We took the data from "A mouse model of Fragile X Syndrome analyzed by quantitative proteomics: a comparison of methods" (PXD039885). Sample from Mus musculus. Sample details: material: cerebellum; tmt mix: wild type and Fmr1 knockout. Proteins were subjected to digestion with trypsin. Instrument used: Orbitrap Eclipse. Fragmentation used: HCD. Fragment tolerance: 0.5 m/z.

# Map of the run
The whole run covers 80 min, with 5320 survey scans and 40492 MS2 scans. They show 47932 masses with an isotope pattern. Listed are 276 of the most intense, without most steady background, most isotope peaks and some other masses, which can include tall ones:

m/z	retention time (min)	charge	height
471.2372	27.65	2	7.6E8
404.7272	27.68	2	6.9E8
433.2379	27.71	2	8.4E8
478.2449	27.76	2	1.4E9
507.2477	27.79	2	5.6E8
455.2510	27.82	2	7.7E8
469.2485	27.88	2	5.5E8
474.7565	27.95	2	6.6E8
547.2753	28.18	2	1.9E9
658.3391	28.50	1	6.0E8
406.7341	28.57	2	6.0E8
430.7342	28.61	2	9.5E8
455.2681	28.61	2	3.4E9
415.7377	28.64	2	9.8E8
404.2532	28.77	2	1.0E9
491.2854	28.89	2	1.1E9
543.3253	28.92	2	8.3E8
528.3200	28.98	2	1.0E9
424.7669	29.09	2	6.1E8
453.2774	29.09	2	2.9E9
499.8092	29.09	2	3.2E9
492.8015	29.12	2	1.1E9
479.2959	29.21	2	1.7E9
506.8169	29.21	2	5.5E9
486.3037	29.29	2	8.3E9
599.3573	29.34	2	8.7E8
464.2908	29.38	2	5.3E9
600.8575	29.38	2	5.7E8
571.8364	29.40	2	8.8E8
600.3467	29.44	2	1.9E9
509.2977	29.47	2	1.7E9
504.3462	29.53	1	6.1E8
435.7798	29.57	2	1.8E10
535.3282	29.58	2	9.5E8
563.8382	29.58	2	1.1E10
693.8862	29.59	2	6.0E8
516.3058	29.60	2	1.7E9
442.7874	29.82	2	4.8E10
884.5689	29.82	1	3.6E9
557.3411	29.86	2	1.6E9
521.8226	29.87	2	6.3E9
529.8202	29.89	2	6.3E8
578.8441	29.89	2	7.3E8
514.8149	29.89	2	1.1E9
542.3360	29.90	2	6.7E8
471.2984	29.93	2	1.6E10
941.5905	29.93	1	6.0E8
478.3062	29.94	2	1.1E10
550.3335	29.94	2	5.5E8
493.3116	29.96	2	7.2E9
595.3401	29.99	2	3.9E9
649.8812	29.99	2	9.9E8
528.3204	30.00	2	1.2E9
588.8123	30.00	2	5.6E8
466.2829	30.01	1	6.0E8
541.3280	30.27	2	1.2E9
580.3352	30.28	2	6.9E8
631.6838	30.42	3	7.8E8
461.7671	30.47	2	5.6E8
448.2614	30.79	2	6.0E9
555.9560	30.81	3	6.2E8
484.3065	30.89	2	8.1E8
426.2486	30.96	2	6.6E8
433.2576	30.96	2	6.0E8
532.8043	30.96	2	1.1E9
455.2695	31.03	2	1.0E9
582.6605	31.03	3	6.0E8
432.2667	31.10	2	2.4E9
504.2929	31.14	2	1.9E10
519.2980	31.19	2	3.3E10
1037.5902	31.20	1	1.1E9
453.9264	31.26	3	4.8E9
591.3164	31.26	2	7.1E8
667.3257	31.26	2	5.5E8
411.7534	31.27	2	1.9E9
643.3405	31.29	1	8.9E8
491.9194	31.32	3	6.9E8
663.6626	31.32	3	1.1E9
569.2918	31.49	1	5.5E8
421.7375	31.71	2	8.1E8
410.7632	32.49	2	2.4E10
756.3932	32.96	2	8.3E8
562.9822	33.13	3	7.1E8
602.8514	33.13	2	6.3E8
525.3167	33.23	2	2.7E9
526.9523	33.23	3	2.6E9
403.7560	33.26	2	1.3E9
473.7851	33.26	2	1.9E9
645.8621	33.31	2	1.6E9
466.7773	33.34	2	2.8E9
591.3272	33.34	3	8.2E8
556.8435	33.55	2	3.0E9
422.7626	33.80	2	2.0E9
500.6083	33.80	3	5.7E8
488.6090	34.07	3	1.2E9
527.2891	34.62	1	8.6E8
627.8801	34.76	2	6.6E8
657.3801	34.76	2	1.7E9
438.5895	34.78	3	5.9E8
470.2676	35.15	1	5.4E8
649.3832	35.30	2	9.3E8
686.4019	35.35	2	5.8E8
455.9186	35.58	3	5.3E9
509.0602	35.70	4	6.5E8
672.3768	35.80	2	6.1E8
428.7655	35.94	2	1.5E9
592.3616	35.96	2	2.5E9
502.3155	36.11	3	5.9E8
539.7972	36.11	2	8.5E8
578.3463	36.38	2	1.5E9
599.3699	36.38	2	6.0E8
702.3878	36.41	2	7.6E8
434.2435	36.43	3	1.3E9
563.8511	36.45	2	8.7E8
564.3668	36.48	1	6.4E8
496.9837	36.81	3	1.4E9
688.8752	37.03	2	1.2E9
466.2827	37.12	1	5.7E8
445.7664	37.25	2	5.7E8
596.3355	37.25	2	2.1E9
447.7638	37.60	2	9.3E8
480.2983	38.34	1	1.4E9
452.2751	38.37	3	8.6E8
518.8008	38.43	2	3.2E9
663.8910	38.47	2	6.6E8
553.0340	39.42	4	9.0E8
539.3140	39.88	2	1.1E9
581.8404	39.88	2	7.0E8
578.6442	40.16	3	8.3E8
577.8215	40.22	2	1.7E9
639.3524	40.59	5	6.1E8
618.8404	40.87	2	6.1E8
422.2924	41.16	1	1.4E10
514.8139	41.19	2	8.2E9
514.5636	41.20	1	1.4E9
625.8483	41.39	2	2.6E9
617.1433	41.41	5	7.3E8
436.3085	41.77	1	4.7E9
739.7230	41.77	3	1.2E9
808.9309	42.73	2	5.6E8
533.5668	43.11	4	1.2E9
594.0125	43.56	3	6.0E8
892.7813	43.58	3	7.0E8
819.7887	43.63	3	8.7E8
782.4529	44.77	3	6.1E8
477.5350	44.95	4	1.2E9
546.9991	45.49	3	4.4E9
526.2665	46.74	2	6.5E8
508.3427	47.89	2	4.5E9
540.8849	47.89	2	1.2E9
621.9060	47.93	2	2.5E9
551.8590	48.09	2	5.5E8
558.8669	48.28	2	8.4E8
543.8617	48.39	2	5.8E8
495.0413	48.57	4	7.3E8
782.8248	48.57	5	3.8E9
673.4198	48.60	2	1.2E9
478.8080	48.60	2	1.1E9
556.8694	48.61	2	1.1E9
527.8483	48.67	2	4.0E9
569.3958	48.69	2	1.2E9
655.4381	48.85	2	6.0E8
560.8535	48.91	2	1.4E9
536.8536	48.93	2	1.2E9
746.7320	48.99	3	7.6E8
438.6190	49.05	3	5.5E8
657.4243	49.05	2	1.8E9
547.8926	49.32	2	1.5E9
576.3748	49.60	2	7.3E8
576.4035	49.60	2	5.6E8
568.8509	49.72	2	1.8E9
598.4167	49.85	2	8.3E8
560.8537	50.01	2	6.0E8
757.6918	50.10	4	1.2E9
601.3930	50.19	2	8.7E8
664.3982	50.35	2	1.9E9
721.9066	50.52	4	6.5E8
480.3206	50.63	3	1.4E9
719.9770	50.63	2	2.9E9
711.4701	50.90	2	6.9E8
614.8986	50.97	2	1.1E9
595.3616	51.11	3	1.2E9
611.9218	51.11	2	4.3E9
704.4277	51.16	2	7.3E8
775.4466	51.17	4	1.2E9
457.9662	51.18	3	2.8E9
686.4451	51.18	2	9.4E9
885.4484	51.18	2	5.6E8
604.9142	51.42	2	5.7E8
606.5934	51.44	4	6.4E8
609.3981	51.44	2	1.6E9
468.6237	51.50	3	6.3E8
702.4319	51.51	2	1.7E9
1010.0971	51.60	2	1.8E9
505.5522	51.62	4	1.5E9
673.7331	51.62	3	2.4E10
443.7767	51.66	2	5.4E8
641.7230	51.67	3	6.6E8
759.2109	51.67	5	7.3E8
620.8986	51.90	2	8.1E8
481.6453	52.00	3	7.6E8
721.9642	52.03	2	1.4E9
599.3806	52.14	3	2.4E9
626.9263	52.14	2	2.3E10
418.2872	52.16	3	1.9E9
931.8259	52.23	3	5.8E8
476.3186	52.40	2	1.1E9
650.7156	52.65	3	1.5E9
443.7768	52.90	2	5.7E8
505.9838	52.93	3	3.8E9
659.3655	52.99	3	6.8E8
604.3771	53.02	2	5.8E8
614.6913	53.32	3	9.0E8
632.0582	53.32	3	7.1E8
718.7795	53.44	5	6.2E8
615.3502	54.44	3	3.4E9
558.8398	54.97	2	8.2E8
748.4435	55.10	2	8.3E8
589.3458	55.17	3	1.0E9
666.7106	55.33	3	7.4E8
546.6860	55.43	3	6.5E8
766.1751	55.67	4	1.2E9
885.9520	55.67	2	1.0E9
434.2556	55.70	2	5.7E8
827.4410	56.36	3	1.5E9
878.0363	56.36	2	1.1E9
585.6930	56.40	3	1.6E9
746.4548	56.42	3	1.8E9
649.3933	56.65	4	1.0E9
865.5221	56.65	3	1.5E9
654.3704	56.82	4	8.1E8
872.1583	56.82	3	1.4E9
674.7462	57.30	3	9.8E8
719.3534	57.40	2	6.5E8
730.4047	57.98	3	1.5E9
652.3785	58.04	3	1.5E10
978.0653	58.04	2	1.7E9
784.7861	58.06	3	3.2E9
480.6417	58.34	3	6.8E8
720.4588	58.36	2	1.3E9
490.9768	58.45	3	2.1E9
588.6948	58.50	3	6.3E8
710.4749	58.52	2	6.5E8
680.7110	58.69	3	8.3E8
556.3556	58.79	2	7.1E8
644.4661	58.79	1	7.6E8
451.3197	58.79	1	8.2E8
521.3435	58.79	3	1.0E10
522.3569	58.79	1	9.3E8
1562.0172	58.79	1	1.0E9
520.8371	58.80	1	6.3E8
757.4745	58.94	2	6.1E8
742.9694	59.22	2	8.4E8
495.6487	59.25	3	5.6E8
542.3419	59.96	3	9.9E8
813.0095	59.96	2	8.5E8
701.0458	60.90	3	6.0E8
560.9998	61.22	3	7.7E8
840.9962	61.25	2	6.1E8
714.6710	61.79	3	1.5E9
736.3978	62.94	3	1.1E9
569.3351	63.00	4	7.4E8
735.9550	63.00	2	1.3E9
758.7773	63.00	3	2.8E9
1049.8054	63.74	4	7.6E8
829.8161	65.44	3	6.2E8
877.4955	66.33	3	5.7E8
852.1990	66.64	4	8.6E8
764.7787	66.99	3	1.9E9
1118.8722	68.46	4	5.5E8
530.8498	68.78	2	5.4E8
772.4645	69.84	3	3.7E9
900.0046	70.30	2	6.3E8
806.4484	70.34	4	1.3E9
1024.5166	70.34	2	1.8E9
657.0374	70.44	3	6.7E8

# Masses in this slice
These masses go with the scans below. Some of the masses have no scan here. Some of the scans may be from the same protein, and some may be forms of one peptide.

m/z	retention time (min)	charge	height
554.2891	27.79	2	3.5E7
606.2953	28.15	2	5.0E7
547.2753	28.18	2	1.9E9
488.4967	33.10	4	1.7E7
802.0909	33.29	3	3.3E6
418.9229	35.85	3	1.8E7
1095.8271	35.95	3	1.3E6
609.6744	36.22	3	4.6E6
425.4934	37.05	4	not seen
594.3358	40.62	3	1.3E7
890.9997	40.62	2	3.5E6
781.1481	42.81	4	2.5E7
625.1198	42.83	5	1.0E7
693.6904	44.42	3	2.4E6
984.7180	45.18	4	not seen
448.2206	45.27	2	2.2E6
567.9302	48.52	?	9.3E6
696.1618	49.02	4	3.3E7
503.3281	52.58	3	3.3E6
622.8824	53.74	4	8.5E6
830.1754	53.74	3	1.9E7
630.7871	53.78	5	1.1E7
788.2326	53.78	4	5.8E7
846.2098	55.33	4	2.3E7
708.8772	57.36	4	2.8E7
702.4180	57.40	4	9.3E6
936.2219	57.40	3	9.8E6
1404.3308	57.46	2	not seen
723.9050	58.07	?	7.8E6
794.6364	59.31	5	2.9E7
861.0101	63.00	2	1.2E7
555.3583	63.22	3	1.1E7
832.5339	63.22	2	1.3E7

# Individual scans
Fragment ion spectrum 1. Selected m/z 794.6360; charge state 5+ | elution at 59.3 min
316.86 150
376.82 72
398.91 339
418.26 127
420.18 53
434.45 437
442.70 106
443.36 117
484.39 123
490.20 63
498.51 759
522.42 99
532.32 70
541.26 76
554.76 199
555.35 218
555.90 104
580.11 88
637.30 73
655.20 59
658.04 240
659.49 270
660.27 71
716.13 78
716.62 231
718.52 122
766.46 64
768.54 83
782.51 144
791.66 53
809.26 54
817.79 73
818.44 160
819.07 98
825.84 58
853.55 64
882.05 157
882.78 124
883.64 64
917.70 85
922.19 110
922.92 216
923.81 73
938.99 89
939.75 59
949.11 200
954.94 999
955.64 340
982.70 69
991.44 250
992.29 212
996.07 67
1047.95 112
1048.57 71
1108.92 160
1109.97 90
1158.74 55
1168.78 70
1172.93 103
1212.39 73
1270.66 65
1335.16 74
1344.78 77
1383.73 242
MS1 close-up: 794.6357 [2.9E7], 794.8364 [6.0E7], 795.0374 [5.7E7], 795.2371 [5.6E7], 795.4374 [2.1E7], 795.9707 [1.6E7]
Match: [TMTpro]-LIQHAQIPPEDSEIITNMAHLGVPIVTDSTLRR
Confidence in the match: very high
Other possibilities: none
Interpreted peaks:
mz,ion
316.86,y5^2+
782.51,y14^2+
991.44,y18^2+
1047.95,y19^2+
1212.39,y22^2+
922.19,y25^3+
954.94,y26^3+
418.26,b1
659.49,b3
398.91,b4^2+
434.45,b5^2+
498.51,b6^2+
1108.92,b7
554.76,b7^2+
716.62,b10^2+
882.05,b13^2+
768.54,a4
1109.97,b7 isotope

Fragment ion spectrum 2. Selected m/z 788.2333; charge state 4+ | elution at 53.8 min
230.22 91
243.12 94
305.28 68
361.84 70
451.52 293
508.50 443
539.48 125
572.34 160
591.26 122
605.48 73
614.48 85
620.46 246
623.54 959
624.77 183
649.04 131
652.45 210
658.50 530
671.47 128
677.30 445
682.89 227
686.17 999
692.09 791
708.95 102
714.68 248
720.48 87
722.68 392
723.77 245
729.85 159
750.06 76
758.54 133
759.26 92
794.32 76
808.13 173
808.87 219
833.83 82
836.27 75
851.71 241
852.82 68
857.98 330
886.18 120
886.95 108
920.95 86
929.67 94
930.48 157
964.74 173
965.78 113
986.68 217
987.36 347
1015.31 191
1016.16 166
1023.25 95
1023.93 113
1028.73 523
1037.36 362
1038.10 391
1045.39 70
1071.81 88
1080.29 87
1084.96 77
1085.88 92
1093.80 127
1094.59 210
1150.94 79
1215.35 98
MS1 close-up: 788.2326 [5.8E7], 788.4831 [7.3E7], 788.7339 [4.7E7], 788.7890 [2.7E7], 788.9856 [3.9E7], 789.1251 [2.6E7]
Match: [TMTpro]-IK[TMTpro]DRLPLAVVGSNTIIEVN[Deamidated]GK[TMTpro]
Confidence in the match: very high
Other possibilities: none
Interpreted peaks:
mz,ion
451.52,y1
508.50,y2
623.54,y3
722.68,y4
361.84,y4^2+
851.71,y5
964.74,y6
539.48,y7^2+
1015.31,y17^2+
808.13,b9^2+
857.98,b10^2+
886.18,b11^2+
929.67,b12^2+
620.46,b12^3+
986.68,b13^2+
658.50,b13^3+
1037.36,b14^2+
692.09,b14^3+
605.48,y3-H2O
920.95,b12-H2O^2+
852.82,y5 isotope

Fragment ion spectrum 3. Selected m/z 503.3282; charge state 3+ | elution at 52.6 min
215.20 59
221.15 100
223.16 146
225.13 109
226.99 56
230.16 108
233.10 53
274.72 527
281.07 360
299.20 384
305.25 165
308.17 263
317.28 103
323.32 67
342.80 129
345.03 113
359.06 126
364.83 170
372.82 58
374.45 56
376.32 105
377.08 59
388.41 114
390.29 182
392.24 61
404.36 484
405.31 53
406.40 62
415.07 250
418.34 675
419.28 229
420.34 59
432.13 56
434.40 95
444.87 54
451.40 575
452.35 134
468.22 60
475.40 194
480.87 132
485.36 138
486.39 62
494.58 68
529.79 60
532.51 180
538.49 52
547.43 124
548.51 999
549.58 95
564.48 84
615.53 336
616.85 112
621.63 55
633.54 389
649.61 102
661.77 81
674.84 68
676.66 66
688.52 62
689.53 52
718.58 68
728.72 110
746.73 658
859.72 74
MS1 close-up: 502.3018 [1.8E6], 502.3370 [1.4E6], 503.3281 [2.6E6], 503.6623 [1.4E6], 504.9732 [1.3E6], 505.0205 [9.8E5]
Match: [TMTpro]-NLTLLTPK[TMTpro]
Confidence in the match: very high
Other possibilities: none
Interpreted peaks:
mz,ion
451.40,y1
548.51,y2
274.72,y2^2+
649.61,y3
532.51,b2
633.54,b3
746.73,b4
859.72,b5
480.87,b6^2+
434.40,y1-NH3
615.53,b3-H2O
364.83,b4-H2O^2+
452.35,y1 isotope
549.58,y2 isotope

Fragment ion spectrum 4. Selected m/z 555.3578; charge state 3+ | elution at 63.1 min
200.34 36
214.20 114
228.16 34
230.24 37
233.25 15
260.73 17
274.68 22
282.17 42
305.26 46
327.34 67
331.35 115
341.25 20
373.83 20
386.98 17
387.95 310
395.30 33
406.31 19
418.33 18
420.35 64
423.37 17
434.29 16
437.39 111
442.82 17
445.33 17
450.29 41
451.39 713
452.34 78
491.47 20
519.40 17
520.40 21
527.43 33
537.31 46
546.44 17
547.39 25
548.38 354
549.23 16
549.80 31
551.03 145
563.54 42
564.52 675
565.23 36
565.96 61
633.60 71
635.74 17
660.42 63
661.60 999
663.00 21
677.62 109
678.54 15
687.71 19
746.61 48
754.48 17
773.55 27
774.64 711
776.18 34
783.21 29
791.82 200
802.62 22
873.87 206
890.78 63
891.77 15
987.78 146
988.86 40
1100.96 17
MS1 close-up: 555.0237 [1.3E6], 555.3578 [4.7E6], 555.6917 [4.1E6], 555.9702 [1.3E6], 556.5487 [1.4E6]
Match: [TMTpro]-DQLIVNLLK[TMTpro]
Confidence in the match: very high
Other possibilities: none
Interpreted peaks:
mz,ion
451.39,y1
564.52,y2
677.62,y3
791.82,y4
890.78,y5
420.35,b1
548.38,b2
661.60,b3
331.35,b3^2+
774.64,b4
387.95,b4^2+
437.39,b5^2+
987.78,b6
551.03,b7^2+
520.40,a2
633.60,a3
873.87,b5 or y5-NH3
452.34,y1 isotope
549.23,b2 isotope
678.54,y3 isotope
891.77,y5 isotope
988.86,b6 isotope

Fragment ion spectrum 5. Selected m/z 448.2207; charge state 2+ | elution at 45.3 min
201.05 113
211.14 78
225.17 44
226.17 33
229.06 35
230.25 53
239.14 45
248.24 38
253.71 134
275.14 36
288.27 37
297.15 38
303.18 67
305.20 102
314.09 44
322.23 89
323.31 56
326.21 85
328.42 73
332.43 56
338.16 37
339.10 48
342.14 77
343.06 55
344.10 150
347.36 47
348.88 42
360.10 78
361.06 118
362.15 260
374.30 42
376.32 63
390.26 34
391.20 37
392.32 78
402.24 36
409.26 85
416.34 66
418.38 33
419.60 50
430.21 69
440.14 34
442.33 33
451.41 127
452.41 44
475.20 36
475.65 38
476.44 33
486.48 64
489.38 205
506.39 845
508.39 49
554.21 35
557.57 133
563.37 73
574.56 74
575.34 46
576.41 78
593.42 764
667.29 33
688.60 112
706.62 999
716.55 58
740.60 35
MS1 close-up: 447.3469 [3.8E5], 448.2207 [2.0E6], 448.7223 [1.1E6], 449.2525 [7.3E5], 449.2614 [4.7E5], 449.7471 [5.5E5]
Match: [Acetyl]-M[Oxidation]ISPSFR
Confidence in the match: low
Other possibilities: [Acetyl]-M[Oxidation]LSPSFR [low]
Interpreted peaks, taking the likeliest candidate:
mz,ion
322.23,y2
409.26,y3
506.39,y4
253.71,y4^2+
593.42,y5
706.62,y6
303.18,b2
390.26,b3
305.20,y2-NH3
392.32,y3-NH3
489.38,y4-NH3
576.41,y5-NH3
688.60,y6-H2O
362.15,a3

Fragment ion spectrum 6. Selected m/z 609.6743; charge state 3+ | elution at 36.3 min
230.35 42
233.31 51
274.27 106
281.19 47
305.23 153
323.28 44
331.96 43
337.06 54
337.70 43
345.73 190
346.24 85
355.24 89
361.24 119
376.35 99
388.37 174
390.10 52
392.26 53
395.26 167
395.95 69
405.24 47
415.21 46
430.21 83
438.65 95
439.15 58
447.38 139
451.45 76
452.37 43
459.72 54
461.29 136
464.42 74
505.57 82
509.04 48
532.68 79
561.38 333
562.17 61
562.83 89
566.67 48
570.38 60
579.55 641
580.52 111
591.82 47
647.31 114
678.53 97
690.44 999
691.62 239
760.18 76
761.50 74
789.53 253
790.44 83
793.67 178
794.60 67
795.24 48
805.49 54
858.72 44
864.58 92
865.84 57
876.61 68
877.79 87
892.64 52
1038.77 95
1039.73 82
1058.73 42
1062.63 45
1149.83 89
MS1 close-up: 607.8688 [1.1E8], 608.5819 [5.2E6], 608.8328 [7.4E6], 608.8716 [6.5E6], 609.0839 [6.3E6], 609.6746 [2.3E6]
Match: [TMTpro]-AANEVSSADVK[TMTpro]Q
Confidence in the match: very high
Other possibilities: none
Interpreted peaks:
mz,ion
579.55,y2
678.53,y3
793.67,y4
864.58,y5
1038.77,y7
376.35,b1
447.38,b2
561.38,b3
690.44,b4
789.53,b5
876.61,b6
438.65,b6^2+
761.50,a5
580.52,y2 isotope
691.62,b4 isotope
790.44,b5 isotope
794.60,y4 isotope

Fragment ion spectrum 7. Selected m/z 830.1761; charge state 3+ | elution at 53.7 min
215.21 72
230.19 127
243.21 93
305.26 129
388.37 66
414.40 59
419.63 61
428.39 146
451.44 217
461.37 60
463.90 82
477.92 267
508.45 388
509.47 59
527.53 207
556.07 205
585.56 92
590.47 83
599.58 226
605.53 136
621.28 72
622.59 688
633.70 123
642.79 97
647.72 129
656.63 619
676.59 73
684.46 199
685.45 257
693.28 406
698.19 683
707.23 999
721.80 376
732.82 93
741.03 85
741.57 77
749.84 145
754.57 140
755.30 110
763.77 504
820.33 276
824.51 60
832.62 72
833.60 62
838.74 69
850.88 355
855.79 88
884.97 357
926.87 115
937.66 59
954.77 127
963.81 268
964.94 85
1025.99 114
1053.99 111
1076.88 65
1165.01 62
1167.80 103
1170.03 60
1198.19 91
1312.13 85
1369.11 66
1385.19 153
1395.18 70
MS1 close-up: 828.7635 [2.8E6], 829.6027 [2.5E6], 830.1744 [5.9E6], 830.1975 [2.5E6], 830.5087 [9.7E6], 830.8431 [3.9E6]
Against scan 2, the neutral mass is about 661.40 Da lighter. The two peak together, so the shorter may have broken off the longer in the ion source. Recurring here: scan 2's y1 and y2. Moved by the same mass, divided by the ion's charge: that scan's b9^2+ to 477.92 (b6^2+ here), b10^2+ to 527.53 (b7^2+ here).
Match: [TMTpro]-RLPLAVVGSNTIIEVNGK[TMTpro]
Confidence in the match: very high
Other possibilities: none
Interpreted peaks:
mz,ion
451.44,y1
508.45,y2
622.59,y3
721.80,y4
850.88,y5
963.81,y6
1076.88,y7
461.37,b1
855.79,b5
428.39,b5^2+
954.77,b6
477.92,b6^2+
1053.99,b7
527.53,b7^2+
556.07,b8^2+
1198.19,b9
599.58,b9^2+
1312.13,b10
656.63,b10^2+
707.23,b11^2+
763.77,b12^2+
820.33,b13^2+
884.97,b14^2+
605.53,y3-NH3
832.62,y5-H2O
838.74,b5-NH3
937.66,b6-NH3
647.72,b10-H2O^2+
1395.18,b11-H2O
698.19,b11-H2O^2+
754.57,b12-H2O^2+
926.87,a6
1025.99,a7
824.51,parent-H2O^3+
509.47,y2 isotope
964.94,y6 isotope

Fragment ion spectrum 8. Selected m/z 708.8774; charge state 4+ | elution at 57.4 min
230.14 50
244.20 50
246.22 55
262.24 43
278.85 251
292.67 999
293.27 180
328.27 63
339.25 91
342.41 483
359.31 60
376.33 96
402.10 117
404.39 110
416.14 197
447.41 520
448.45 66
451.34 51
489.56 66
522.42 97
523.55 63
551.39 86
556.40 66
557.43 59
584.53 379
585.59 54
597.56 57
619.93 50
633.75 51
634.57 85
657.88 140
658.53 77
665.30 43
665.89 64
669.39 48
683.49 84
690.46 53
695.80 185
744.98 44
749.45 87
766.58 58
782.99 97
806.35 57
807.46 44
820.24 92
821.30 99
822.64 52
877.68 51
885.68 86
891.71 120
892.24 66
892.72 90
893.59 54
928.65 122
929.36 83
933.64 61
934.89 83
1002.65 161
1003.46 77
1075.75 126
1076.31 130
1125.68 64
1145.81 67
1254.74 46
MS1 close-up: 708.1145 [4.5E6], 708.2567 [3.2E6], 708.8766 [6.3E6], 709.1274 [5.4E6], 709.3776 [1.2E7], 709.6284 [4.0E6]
Match: [TMTpro]-AAHVFFTDSCPDALFNELVK[TMTpro]
Confidence in the match: low
Other possibilities: none
Interpreted peaks:
mz,ion
451.34,y1
928.65,y14^2+
1075.75,y16^2+
376.33,b1
447.41,b2
584.53,b3
292.67,b3^2+
683.49,b4
342.41,b4^2+
416.14,b5^2+
489.56,b6^2+
597.56,b8^2+
556.40,a3
820.24,y19^3+ or y12^2+
448.45,b2 isotope
585.59,b3 isotope

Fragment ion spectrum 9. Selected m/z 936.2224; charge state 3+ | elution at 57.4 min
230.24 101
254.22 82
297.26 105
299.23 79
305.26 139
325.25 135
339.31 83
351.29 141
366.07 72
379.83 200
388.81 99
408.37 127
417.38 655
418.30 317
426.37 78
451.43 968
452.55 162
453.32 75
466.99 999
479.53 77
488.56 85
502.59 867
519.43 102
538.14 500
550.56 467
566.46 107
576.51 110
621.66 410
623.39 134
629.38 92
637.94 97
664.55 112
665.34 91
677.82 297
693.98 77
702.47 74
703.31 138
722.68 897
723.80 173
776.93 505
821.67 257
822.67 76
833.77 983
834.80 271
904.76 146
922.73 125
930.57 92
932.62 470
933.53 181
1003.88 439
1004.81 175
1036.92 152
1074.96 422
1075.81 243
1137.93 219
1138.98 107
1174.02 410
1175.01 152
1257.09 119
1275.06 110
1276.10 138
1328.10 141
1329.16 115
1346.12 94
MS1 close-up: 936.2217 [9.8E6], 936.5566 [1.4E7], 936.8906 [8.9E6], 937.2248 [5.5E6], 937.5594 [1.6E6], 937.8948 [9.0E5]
Match: [TMTpro]-LTGTVGVAAVTAGPGLTNTVTAVK[TMTpro]
Confidence in the match: very high
Other possibilities: none
Interpreted peaks:
mz,ion
451.43,y1
550.56,y2
621.66,y3
722.68,y4
821.67,y5
922.73,y6
1036.92,y7
1137.93,y8
703.31,y11^2+
519.43,b2
576.51,b3
677.82,b4
776.93,b5
833.77,b6
932.62,b7
1003.88,b8
1074.96,b9
538.14,b9^2+
1174.02,b10
1275.06,b11
1346.12,b12
1257.09,b11-H2O
1328.10,b12-H2O
904.76,y6-H2O or a7
930.57,parent-H2O^3+
452.55,y1 isotope
723.80,y4 isotope
822.67,y5 isotope
834.80,b6 isotope
933.53,b7 isotope
1004.81,b8 isotope
1075.81,b9 isotope
1138.98,y8 isotope
1175.01,b10 isotope
1329.16,b12-H2O isotope

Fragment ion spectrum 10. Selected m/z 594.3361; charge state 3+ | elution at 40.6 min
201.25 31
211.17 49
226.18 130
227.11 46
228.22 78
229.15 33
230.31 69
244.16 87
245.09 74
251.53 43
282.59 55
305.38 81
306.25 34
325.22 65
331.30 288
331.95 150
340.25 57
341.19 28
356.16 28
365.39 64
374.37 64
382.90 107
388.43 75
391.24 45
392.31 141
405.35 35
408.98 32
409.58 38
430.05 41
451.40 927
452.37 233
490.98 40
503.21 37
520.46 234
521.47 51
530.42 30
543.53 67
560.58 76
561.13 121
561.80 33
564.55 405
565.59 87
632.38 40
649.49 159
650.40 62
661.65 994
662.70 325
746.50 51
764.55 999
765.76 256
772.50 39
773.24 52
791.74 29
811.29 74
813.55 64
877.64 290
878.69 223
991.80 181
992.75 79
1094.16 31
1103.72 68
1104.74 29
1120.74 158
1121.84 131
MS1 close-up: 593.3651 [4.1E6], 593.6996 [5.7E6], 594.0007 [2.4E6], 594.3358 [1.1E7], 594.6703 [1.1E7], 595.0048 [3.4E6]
Match: [TMTpro]-SQEDLNEPIK[TMTpro]
Confidence in the match: very high
Other possibilities: none
Interpreted peaks:
mz,ion
451.40,y1
226.18,y1^2+
564.55,y2
661.65,y3
331.30,y3^2+
392.31,b1
520.46,b2
649.49,b3
764.55,b4
382.90,b4^2+
877.64,b5
1120.74,b7
561.13,b7^2+
746.50,b4-H2O
452.37,y1 isotope
521.47,b2 isotope
565.59,y2 isotope
650.40,b3 isotope
662.70,y3 isotope
1121.84,b7 isotope

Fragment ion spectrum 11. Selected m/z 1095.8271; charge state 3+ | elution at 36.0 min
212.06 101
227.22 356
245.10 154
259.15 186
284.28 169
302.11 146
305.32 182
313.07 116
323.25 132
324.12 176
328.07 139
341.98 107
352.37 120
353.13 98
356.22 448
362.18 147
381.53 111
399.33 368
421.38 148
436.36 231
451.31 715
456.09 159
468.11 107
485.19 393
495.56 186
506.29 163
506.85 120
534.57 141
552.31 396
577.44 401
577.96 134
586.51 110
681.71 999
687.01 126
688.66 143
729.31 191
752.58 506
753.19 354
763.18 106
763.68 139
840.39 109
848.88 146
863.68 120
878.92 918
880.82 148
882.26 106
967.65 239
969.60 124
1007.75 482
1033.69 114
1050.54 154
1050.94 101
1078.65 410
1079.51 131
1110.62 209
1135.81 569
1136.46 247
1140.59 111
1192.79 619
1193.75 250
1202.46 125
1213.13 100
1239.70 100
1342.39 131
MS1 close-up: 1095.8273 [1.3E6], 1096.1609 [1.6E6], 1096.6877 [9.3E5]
Match: [TMTpro]-GSGAGEDEAGGPEGDPEEEEDSQAETK[TMTpro]
Confidence in the match: very high
Other possibilities: none
Interpreted peaks:
mz,ion
451.31,y1
552.31,y2
681.71,y3
752.58,y4
880.82,y5
967.65,y6
362.18,b1
506.29,b3
577.44,b4
763.68,b6
1007.75,b8
1078.65,b9
1135.81,b10
1192.79,b11
534.57,y2-H2O
863.68,y5-NH3
421.38,a2
1079.51,b9 isotope
1193.75,b11 isotope

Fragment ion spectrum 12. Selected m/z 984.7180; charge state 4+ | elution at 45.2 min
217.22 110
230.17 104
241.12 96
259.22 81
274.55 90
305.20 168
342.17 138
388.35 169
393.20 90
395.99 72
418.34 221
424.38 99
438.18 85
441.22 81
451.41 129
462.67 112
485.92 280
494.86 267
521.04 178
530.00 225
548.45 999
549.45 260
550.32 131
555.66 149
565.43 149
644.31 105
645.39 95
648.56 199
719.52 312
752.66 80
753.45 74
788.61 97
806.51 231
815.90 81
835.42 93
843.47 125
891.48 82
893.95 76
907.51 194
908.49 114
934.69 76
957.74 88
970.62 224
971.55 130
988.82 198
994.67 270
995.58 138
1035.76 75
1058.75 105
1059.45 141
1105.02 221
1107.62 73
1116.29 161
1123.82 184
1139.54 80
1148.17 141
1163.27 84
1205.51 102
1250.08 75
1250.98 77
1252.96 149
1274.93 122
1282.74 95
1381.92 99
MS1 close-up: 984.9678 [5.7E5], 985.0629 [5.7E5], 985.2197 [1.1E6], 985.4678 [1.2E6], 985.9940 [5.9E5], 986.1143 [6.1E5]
Match: [TMTpro]-LM[Oxidation]YDNTSEVTGK[TMTpro]EDSIM[Oxidation]EEESTSAVSEASR
Confidence in the match: very high
Other possibilities: none
Interpreted peaks:
mz,ion
648.56,y6
719.52,y7
806.51,y8
907.51,y9
994.67,y10
1123.82,y11
1252.96,y12
1381.92,y13
418.34,b1
565.43,b2
843.47,b4
957.74,b5
1058.75,b6
1274.93,b8
1105.02,b14^2+
1148.17,b15^2+
788.61,y8-H2O
548.45,b2-NH3
908.49,y9 isotope
995.58,y10 isotope

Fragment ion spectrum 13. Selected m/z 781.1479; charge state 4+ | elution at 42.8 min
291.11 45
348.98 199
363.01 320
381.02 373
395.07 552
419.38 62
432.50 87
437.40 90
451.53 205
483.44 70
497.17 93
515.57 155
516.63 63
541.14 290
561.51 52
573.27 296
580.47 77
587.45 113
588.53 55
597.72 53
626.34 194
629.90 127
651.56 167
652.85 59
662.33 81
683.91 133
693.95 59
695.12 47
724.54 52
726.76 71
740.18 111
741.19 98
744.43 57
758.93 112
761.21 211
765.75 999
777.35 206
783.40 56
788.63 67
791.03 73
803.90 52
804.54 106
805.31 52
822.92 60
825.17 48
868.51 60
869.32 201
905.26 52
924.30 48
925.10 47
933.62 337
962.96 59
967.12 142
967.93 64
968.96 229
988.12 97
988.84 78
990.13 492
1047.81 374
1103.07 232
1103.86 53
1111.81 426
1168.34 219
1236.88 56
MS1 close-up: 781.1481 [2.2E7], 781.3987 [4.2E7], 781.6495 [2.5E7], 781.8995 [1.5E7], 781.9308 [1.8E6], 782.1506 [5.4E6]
Match: [TMTpro]-M[Oxidation]QAHIQDLEEQLDEEEGARQK[TMTpro]
Confidence in the match: very high
Other possibilities: none
Interpreted peaks:
mz,ion
432.50,y5^2+
740.18,y10^2+
803.90,y11^2+
868.51,y12^2+
580.47,b2
651.56,b3
395.07,b4^2+
515.57,b6^2+
693.95,b9^2+
451.53,b5^2+ or y1
573.27,b7^2+ or y12-H2O^3+

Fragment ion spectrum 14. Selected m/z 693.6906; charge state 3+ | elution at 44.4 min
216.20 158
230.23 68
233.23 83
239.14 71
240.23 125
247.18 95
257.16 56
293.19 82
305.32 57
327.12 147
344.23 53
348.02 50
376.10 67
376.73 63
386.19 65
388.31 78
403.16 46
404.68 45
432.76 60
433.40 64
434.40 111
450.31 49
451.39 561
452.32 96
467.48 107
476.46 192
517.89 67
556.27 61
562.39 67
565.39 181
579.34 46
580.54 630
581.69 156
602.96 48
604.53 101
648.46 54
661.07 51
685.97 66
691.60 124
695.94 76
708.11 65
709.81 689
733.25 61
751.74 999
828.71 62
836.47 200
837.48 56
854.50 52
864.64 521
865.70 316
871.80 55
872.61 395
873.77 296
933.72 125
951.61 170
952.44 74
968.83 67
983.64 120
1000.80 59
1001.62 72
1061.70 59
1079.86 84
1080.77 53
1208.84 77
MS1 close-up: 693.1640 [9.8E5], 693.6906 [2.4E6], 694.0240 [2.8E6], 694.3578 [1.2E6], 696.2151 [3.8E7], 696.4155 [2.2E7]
Match: [TMTpro]-EMEGLSQQYEEK[TMTpro]
Confidence in the match: very high
Other possibilities: none
Interpreted peaks:
mz,ion
451.39,y1
580.54,y2
709.81,y3
872.61,y4
1000.80,y5
434.40,b1
565.39,b2
751.74,b4
864.64,b5
951.61,b6
476.46,b6^2+
1079.86,b7
604.53,b8^2+
685.97,b9^2+
691.60,y3-H2O
983.64,y5-NH3
467.48,b6-H2O^2+
1061.70,b7-H2O
452.32,y1 isotope
581.69,y2 isotope
865.70,b5 isotope
952.44,b6 isotope
1080.77,b7 isotope

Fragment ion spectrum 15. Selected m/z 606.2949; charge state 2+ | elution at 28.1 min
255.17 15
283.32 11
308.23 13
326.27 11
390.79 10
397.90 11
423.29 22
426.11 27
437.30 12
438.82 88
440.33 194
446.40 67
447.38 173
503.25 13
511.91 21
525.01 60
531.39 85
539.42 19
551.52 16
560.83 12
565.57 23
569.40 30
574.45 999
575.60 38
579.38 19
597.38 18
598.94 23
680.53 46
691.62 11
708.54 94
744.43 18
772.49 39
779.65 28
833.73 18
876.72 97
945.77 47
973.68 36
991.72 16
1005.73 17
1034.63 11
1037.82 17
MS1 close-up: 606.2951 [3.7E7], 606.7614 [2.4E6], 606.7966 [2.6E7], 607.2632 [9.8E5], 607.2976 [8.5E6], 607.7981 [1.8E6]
Match: [Acetyl]-M[Oxidation]EPAREPPAR
Confidence in the match: very high
Other possibilities: none
Interpreted peaks:
mz,ion
440.33,y4
569.40,y5
447.38,y8^2+
511.91,y9^2+
772.49,b6
423.29,y4-NH3
708.54,y6-NH3
779.65,y7-NH3
876.72,y8-NH3

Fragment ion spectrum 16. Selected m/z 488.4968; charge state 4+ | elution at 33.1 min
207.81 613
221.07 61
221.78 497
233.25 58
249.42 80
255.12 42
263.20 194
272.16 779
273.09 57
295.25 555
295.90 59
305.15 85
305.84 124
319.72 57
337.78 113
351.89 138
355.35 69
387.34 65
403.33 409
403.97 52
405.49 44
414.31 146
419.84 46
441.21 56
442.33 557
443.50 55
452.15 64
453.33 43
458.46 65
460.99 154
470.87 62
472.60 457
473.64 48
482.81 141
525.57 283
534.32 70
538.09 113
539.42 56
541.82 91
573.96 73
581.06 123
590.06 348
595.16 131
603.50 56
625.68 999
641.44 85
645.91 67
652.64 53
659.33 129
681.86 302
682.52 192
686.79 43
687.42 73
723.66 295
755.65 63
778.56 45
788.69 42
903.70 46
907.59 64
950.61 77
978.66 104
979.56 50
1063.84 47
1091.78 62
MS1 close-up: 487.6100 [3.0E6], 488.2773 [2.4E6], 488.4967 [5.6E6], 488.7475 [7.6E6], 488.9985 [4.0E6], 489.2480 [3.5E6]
Match: [TMTpro]-HM[Oxidation]LAEEDFTREPR
Confidence in the match: very high
Other possibilities: none
Interpreted peaks:
mz,ion
272.16,y2
403.33,y6^2+
460.99,y7^2+
525.57,y8^2+
590.06,y9^2+
625.68,y10^2+
681.86,y11^2+
442.33,b1
221.78,b1^2+
295.25,b2^2+
351.89,b3^2+
387.34,b4^2+
573.96,b7^2+
255.12,y2-NH3
641.44,y5-NH3
581.06,y9-H2O^2+
414.31,a1
443.50,b1 isotope

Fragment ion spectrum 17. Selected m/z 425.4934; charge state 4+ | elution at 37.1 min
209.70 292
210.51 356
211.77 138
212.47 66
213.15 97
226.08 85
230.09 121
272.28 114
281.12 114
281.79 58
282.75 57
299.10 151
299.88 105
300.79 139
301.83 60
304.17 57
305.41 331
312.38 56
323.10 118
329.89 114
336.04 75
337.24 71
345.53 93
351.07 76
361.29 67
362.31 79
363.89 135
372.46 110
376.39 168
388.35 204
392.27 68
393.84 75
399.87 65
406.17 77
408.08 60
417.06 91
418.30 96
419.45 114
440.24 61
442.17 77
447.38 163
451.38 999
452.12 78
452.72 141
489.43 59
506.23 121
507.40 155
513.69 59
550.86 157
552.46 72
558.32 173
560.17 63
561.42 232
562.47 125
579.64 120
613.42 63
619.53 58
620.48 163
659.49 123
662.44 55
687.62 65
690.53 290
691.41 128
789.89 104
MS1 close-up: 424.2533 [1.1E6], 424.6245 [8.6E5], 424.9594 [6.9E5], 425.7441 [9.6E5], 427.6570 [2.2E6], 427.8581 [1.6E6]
Compared with scan 6, the neutral mass is about 128.06 Da lighter. Recurring here: that scan's b1, b2, b3 and b4. Shifted by that mass: scan 6's y2 to 451.38 (y1 here).
Match: [TMTpro]-AANEVSSADVK[TMTpro]
Confidence in the match: very high
Other possibilities: none
Interpreted peaks:
mz,ion
451.38,y1
376.39,b1
447.38,b2
561.42,b3
690.53,b4
419.45,a2
691.41,b4 isotope

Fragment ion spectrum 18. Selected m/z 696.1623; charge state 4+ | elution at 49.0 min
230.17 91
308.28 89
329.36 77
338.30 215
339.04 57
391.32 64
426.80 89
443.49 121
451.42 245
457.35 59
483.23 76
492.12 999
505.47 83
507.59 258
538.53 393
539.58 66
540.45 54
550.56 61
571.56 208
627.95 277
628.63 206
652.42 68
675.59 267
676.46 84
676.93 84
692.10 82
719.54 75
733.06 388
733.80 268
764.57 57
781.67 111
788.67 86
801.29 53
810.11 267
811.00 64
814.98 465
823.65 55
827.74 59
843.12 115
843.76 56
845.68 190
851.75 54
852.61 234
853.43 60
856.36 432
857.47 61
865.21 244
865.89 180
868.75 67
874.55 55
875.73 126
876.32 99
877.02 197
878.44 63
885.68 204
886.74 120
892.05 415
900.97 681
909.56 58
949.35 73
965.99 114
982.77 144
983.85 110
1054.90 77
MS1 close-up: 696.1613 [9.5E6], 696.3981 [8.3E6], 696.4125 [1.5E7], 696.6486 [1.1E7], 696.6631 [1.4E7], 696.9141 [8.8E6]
Match: [TMTpro]-QLVRPDQLPIYTAPPLHSK[TMTpro]
Confidence in the match: very high
Other possibilities: none
Interpreted peaks:
mz,ion
451.42,y1
538.53,y2
675.59,y3
338.30,y3^2+
788.67,y4
885.68,y5
443.49,y5^2+
982.77,y6
492.12,y6^2+
764.57,y11^2+
507.59,b6^2+
571.56,b7^2+
627.95,b8^2+
733.06,b10^2+
865.21,b12^2+
900.97,b13^2+
949.35,b14^2+
868.75,y5-NH3
876.32,y13-H2O^2+
856.36,b12-H2O^2+
692.10,parent-H2O^4+
539.58,y2 isotope
886.74,y5 isotope
983.85,y6 isotope

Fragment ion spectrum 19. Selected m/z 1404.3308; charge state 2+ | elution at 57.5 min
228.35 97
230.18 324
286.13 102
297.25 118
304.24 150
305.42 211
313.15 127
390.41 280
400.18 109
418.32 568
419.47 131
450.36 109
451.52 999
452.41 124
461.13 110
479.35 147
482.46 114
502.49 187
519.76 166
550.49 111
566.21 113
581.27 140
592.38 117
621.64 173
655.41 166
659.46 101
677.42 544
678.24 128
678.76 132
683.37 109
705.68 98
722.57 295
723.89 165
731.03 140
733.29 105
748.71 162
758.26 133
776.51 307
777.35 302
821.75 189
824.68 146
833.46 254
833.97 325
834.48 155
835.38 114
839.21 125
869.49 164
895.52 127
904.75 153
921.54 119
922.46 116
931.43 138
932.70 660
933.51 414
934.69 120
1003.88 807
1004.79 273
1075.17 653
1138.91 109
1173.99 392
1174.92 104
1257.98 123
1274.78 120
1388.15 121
Match: [TMTpro]-LTGTVGVAAVTAGPGLTNTVTAVK[TMTpro] as its M+1 isotope
Confidence in the match: very high
Other possibilities: none
Interpreted peaks:
mz,ion
451.52,y1
550.49,y2
621.64,y3
722.57,y4
821.75,y5
418.32,b1
519.76,b2
677.42,b4
776.51,b5
833.97,b6
932.70,b7
1003.88,b8
1173.99,b10
1274.78,b11
705.68,y4-NH3
659.46,b4-H2O
390.41,a1
748.71,a5
904.75,a7 or y6-H2O
419.47,b1 isotope
452.41,y1 isotope
678.24,b4 isotope
933.51,b7 isotope
1004.79,b8 isotope
1174.92,b10 isotope

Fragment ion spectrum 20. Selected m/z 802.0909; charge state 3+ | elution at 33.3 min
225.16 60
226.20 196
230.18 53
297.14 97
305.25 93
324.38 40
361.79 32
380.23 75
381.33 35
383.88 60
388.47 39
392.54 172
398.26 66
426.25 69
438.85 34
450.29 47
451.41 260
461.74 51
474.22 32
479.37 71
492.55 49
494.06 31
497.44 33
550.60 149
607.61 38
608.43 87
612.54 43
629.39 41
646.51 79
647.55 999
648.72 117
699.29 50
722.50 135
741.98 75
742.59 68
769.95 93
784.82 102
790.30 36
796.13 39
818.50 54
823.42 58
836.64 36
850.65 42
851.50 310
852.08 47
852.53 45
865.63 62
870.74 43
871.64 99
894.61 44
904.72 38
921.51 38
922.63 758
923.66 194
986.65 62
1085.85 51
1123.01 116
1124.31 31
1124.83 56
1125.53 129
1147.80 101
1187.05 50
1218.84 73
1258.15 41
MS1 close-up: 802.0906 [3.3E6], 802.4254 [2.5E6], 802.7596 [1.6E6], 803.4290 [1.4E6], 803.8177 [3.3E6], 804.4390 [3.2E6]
Match: [TMTpro]-SSENEAPQATVDSHPVK[TMTpro]
Confidence in the match: very high
Other possibilities: none
Interpreted peaks:
mz,ion
451.41,y1
226.20,y1^2+
550.60,y2
647.55,y3
324.38,y3^2+
871.64,y5
986.65,y6
1085.85,y7
741.98,y11^2+
479.37,b2
608.43,b3
722.50,b4
851.50,b5
922.63,b6
1147.80,b8
1218.84,b9
894.61,a6
648.72,y3 isotope
923.66,b6 isotope

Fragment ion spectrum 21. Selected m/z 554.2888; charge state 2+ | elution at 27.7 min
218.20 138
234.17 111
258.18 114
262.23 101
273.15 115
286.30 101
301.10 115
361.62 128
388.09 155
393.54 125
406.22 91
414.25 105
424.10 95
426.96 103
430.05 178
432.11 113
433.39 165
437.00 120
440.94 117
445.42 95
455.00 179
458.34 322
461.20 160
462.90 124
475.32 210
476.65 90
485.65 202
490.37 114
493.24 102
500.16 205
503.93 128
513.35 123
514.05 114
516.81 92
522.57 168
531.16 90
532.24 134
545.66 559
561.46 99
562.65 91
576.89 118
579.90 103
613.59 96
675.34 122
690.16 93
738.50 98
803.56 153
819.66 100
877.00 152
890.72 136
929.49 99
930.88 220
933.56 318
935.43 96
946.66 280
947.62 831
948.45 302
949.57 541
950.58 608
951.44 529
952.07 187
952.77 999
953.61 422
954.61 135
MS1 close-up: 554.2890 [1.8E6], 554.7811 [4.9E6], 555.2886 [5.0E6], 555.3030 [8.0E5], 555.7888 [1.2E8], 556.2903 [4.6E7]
Match: [TMTpro]-QAENGER
Confidence in the match: low
Other possibilities: none
Interpreted peaks:
mz,ion
475.32,y4
675.34,y6
433.39,b1
933.56,b6
545.66,parent-H2O^2+

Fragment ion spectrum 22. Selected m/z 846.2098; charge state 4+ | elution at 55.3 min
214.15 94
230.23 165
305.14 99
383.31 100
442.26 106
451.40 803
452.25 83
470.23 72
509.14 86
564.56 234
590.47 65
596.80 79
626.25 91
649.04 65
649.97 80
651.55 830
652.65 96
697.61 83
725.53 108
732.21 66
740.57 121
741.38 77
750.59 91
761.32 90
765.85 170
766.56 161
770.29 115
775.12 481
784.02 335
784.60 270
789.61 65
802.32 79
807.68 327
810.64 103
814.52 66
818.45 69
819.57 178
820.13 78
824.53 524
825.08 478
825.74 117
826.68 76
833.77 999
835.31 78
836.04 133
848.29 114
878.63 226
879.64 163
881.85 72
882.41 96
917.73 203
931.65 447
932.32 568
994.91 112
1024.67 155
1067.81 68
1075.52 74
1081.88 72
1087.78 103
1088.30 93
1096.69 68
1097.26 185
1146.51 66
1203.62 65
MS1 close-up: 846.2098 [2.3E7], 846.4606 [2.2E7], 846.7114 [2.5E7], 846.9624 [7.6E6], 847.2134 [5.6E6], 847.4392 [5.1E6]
Match: [TMTpro]-HGWVLGEHGDSSVPVWSGVNVAGVSLK[TMTpro]
Confidence in the match: very high
Other possibilities: none
Interpreted peaks:
mz,ion
451.40,y1
564.56,y2
651.55,y3
750.59,y4
807.68,y5
878.63,y6
810.64,y13^2+
1081.88,y19^2+
442.26,b1
784.60,b4
740.57,b11^2+
784.02,b12^2+
833.77,b13^2+
882.41,b14^2+
931.65,b15^2+
1024.67,b16^2+
1096.69,b18^2+
1146.51,b19^2+
789.61,y5-H2O
766.56,b4-H2O
824.53,b13-H2O^2+
1087.78,b18-H2O^2+
761.32,y12^2+ or y20-H2O^3+
452.25,y1 isotope
652.65,y3 isotope

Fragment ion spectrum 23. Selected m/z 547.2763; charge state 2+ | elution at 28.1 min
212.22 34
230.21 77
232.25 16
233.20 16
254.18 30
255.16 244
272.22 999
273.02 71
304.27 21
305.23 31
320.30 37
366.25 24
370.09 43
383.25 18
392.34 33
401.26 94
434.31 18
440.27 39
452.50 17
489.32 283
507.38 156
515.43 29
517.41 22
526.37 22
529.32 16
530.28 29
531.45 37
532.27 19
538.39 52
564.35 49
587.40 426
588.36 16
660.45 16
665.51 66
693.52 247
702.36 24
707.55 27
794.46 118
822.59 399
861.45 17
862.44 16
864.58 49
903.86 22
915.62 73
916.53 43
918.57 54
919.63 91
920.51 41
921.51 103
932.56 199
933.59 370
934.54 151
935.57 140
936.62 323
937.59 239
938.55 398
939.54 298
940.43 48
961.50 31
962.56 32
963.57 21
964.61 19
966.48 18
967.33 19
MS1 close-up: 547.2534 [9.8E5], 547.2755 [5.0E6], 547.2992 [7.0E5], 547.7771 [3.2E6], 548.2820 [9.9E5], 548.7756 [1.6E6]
Match: [TMTpro]-SN[Deamidated]GEEPR
Confidence in the match: very high
Other possibilities: none
Interpreted peaks:
mz,ion
272.22,y2
401.26,y3
530.28,y4
587.40,y5
702.36,y6
392.34,b1
507.38,b2
564.35,b3
693.52,b4
822.59,b5
919.63,b6
254.18,y2-H2O
255.16,y2-NH3
489.32,b2-H2O
665.51,a4
794.46,a5
538.39,parent-H2O^2+
588.36,y5 isotope
920.51,b6 isotope

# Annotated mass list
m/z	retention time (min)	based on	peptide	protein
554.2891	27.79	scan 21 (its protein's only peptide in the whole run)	[TMTpro]-QAENGER (uncertain)	Znf740, if the peptide is right (rests on one peptide)
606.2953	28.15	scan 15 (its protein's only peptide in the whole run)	[Acetyl]-M[Oxidation]EPAREPPAR	Clec2l (rests on one peptide)
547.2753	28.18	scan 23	[TMTpro]-SN[Deamidated]GEEPR	Slc1a3
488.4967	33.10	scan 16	[TMTpro]-HM[Oxidation]LAEEDFTREPR	Dlg3
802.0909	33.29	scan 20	[TMTpro]-SSENEAPQATVDSHPVK[TMTpro]	Tacc1
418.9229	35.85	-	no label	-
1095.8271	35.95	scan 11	[TMTpro]-GSGAGEDEAGGPEGDPEEEEDSQAETK[TMTpro]	Tacc1
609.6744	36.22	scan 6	[TMTpro]-AANEVSSADVK[TMTpro]Q	Lsamp
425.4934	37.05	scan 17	[TMTpro]-AANEVSSADVK[TMTpro]	Lsamp
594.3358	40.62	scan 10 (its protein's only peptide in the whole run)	[TMTpro]-SQEDLNEPIK[TMTpro]	Clasp1 (rests on one peptide)
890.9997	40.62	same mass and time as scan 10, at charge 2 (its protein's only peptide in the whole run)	[TMTpro]-SQEDLNEPIK[TMTpro]	Clasp1 (rests on one peptide)
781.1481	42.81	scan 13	[TMTpro]-M[Oxidation]QAHIQDLEEQLDEEEGARQK[TMTpro]	Myh10
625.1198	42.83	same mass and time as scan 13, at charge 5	[TMTpro]-M[Oxidation]QAHIQDLEEQLDEEEGARQK[TMTpro]	Myh10
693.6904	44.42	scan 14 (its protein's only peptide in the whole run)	[TMTpro]-EMEGLSQQYEEK[TMTpro]	Myh11 (rests on one peptide)
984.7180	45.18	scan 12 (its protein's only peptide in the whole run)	[TMTpro]-LM[Oxidation]YDNTSEVTGK[TMTpro]EDSIM[Oxidation]EEESTSAVSEASR	Ubr1 (rests on one peptide)
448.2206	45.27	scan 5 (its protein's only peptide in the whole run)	[Acetyl]-M[Oxidation]ISPSFR (I or L uncertain)	Rarg (or a close relative) (rests on one peptide)
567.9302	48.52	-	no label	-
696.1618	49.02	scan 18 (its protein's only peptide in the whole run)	[TMTpro]-QLVRPDQLPIYTAPPLHSK[TMTpro]	Apool (rests on one peptide)
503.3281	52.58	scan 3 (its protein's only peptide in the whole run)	[TMTpro]-NLTLLTPK[TMTpro]	Stox2 (rests on one peptide)
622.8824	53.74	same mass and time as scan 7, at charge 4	[TMTpro]-RLPLAVVGSNTIIEVNGK[TMTpro]	Septin7
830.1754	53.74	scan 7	[TMTpro]-RLPLAVVGSNTIIEVNGK[TMTpro]	Septin7
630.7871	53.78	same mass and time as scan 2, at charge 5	[TMTpro]-IK[TMTpro]DRLPLAVVGSNTIIEVN[Deamidated]GK[TMTpro]	Septin7
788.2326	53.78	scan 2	[TMTpro]-IK[TMTpro]DRLPLAVVGSNTIIEVN[Deamidated]GK[TMTpro]	Septin7
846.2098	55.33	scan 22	[TMTpro]-HGWVLGEHGDSSVPVWSGVNVAGVSLK[TMTpro]	Ldha
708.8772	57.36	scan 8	[TMTpro]-AAHVFFTDSCPDALFNELVK[TMTpro] (only a guess)	Stxbp1, if the peptide is right
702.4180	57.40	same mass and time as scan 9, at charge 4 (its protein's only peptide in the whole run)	[TMTpro]-LTGTVGVAAVTAGPGLTNTVTAVK[TMTpro]	Ilvbl (rests on one peptide)
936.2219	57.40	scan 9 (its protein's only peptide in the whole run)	[TMTpro]-LTGTVGVAAVTAGPGLTNTVTAVK[TMTpro]	Ilvbl (rests on one peptide)
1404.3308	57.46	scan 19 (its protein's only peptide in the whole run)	[TMTpro]-LTGTVGVAAVTAGPGLTNTVTAVK[TMTpro] as its M+1 isotope	Ilvbl (rests on one peptide)
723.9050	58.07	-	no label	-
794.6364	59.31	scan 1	[TMTpro]-LIQHAQIPPEDSEIITNMAHLGVPIVTDSTLRR	Stxbp1
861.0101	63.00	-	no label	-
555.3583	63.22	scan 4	[TMTpro]-DQLIVNLLK[TMTpro]	Ldha
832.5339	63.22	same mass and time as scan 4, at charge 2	[TMTpro]-DQLIVNLLK[TMTpro]	Ldha

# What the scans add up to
- Scans 2 and 7: 2 peptides of Septin-7 (Septin7, O55131). These scans cover residues 239-259 of its 436 residues.
- Scans 4 and 22: 2 peptides of L-lactate dehydrogenase A chain (Ldha, P06151). These scans cover residues 6-14 and 186-212 of its 332 residues.
- Scans 6 and 17: 2 peptides of Limbic system-associated membrane protein (Lsamp, Q8BLK3). These scans cover residues 199-210 of its 341 residues.
- Scans 11 and 20: 2 peptides of Transforming acidic coiled-coil-containing protein 1 (Tacc1, Q6Y685). These scans cover residues 24-50 and 118-134 of its 774 residues.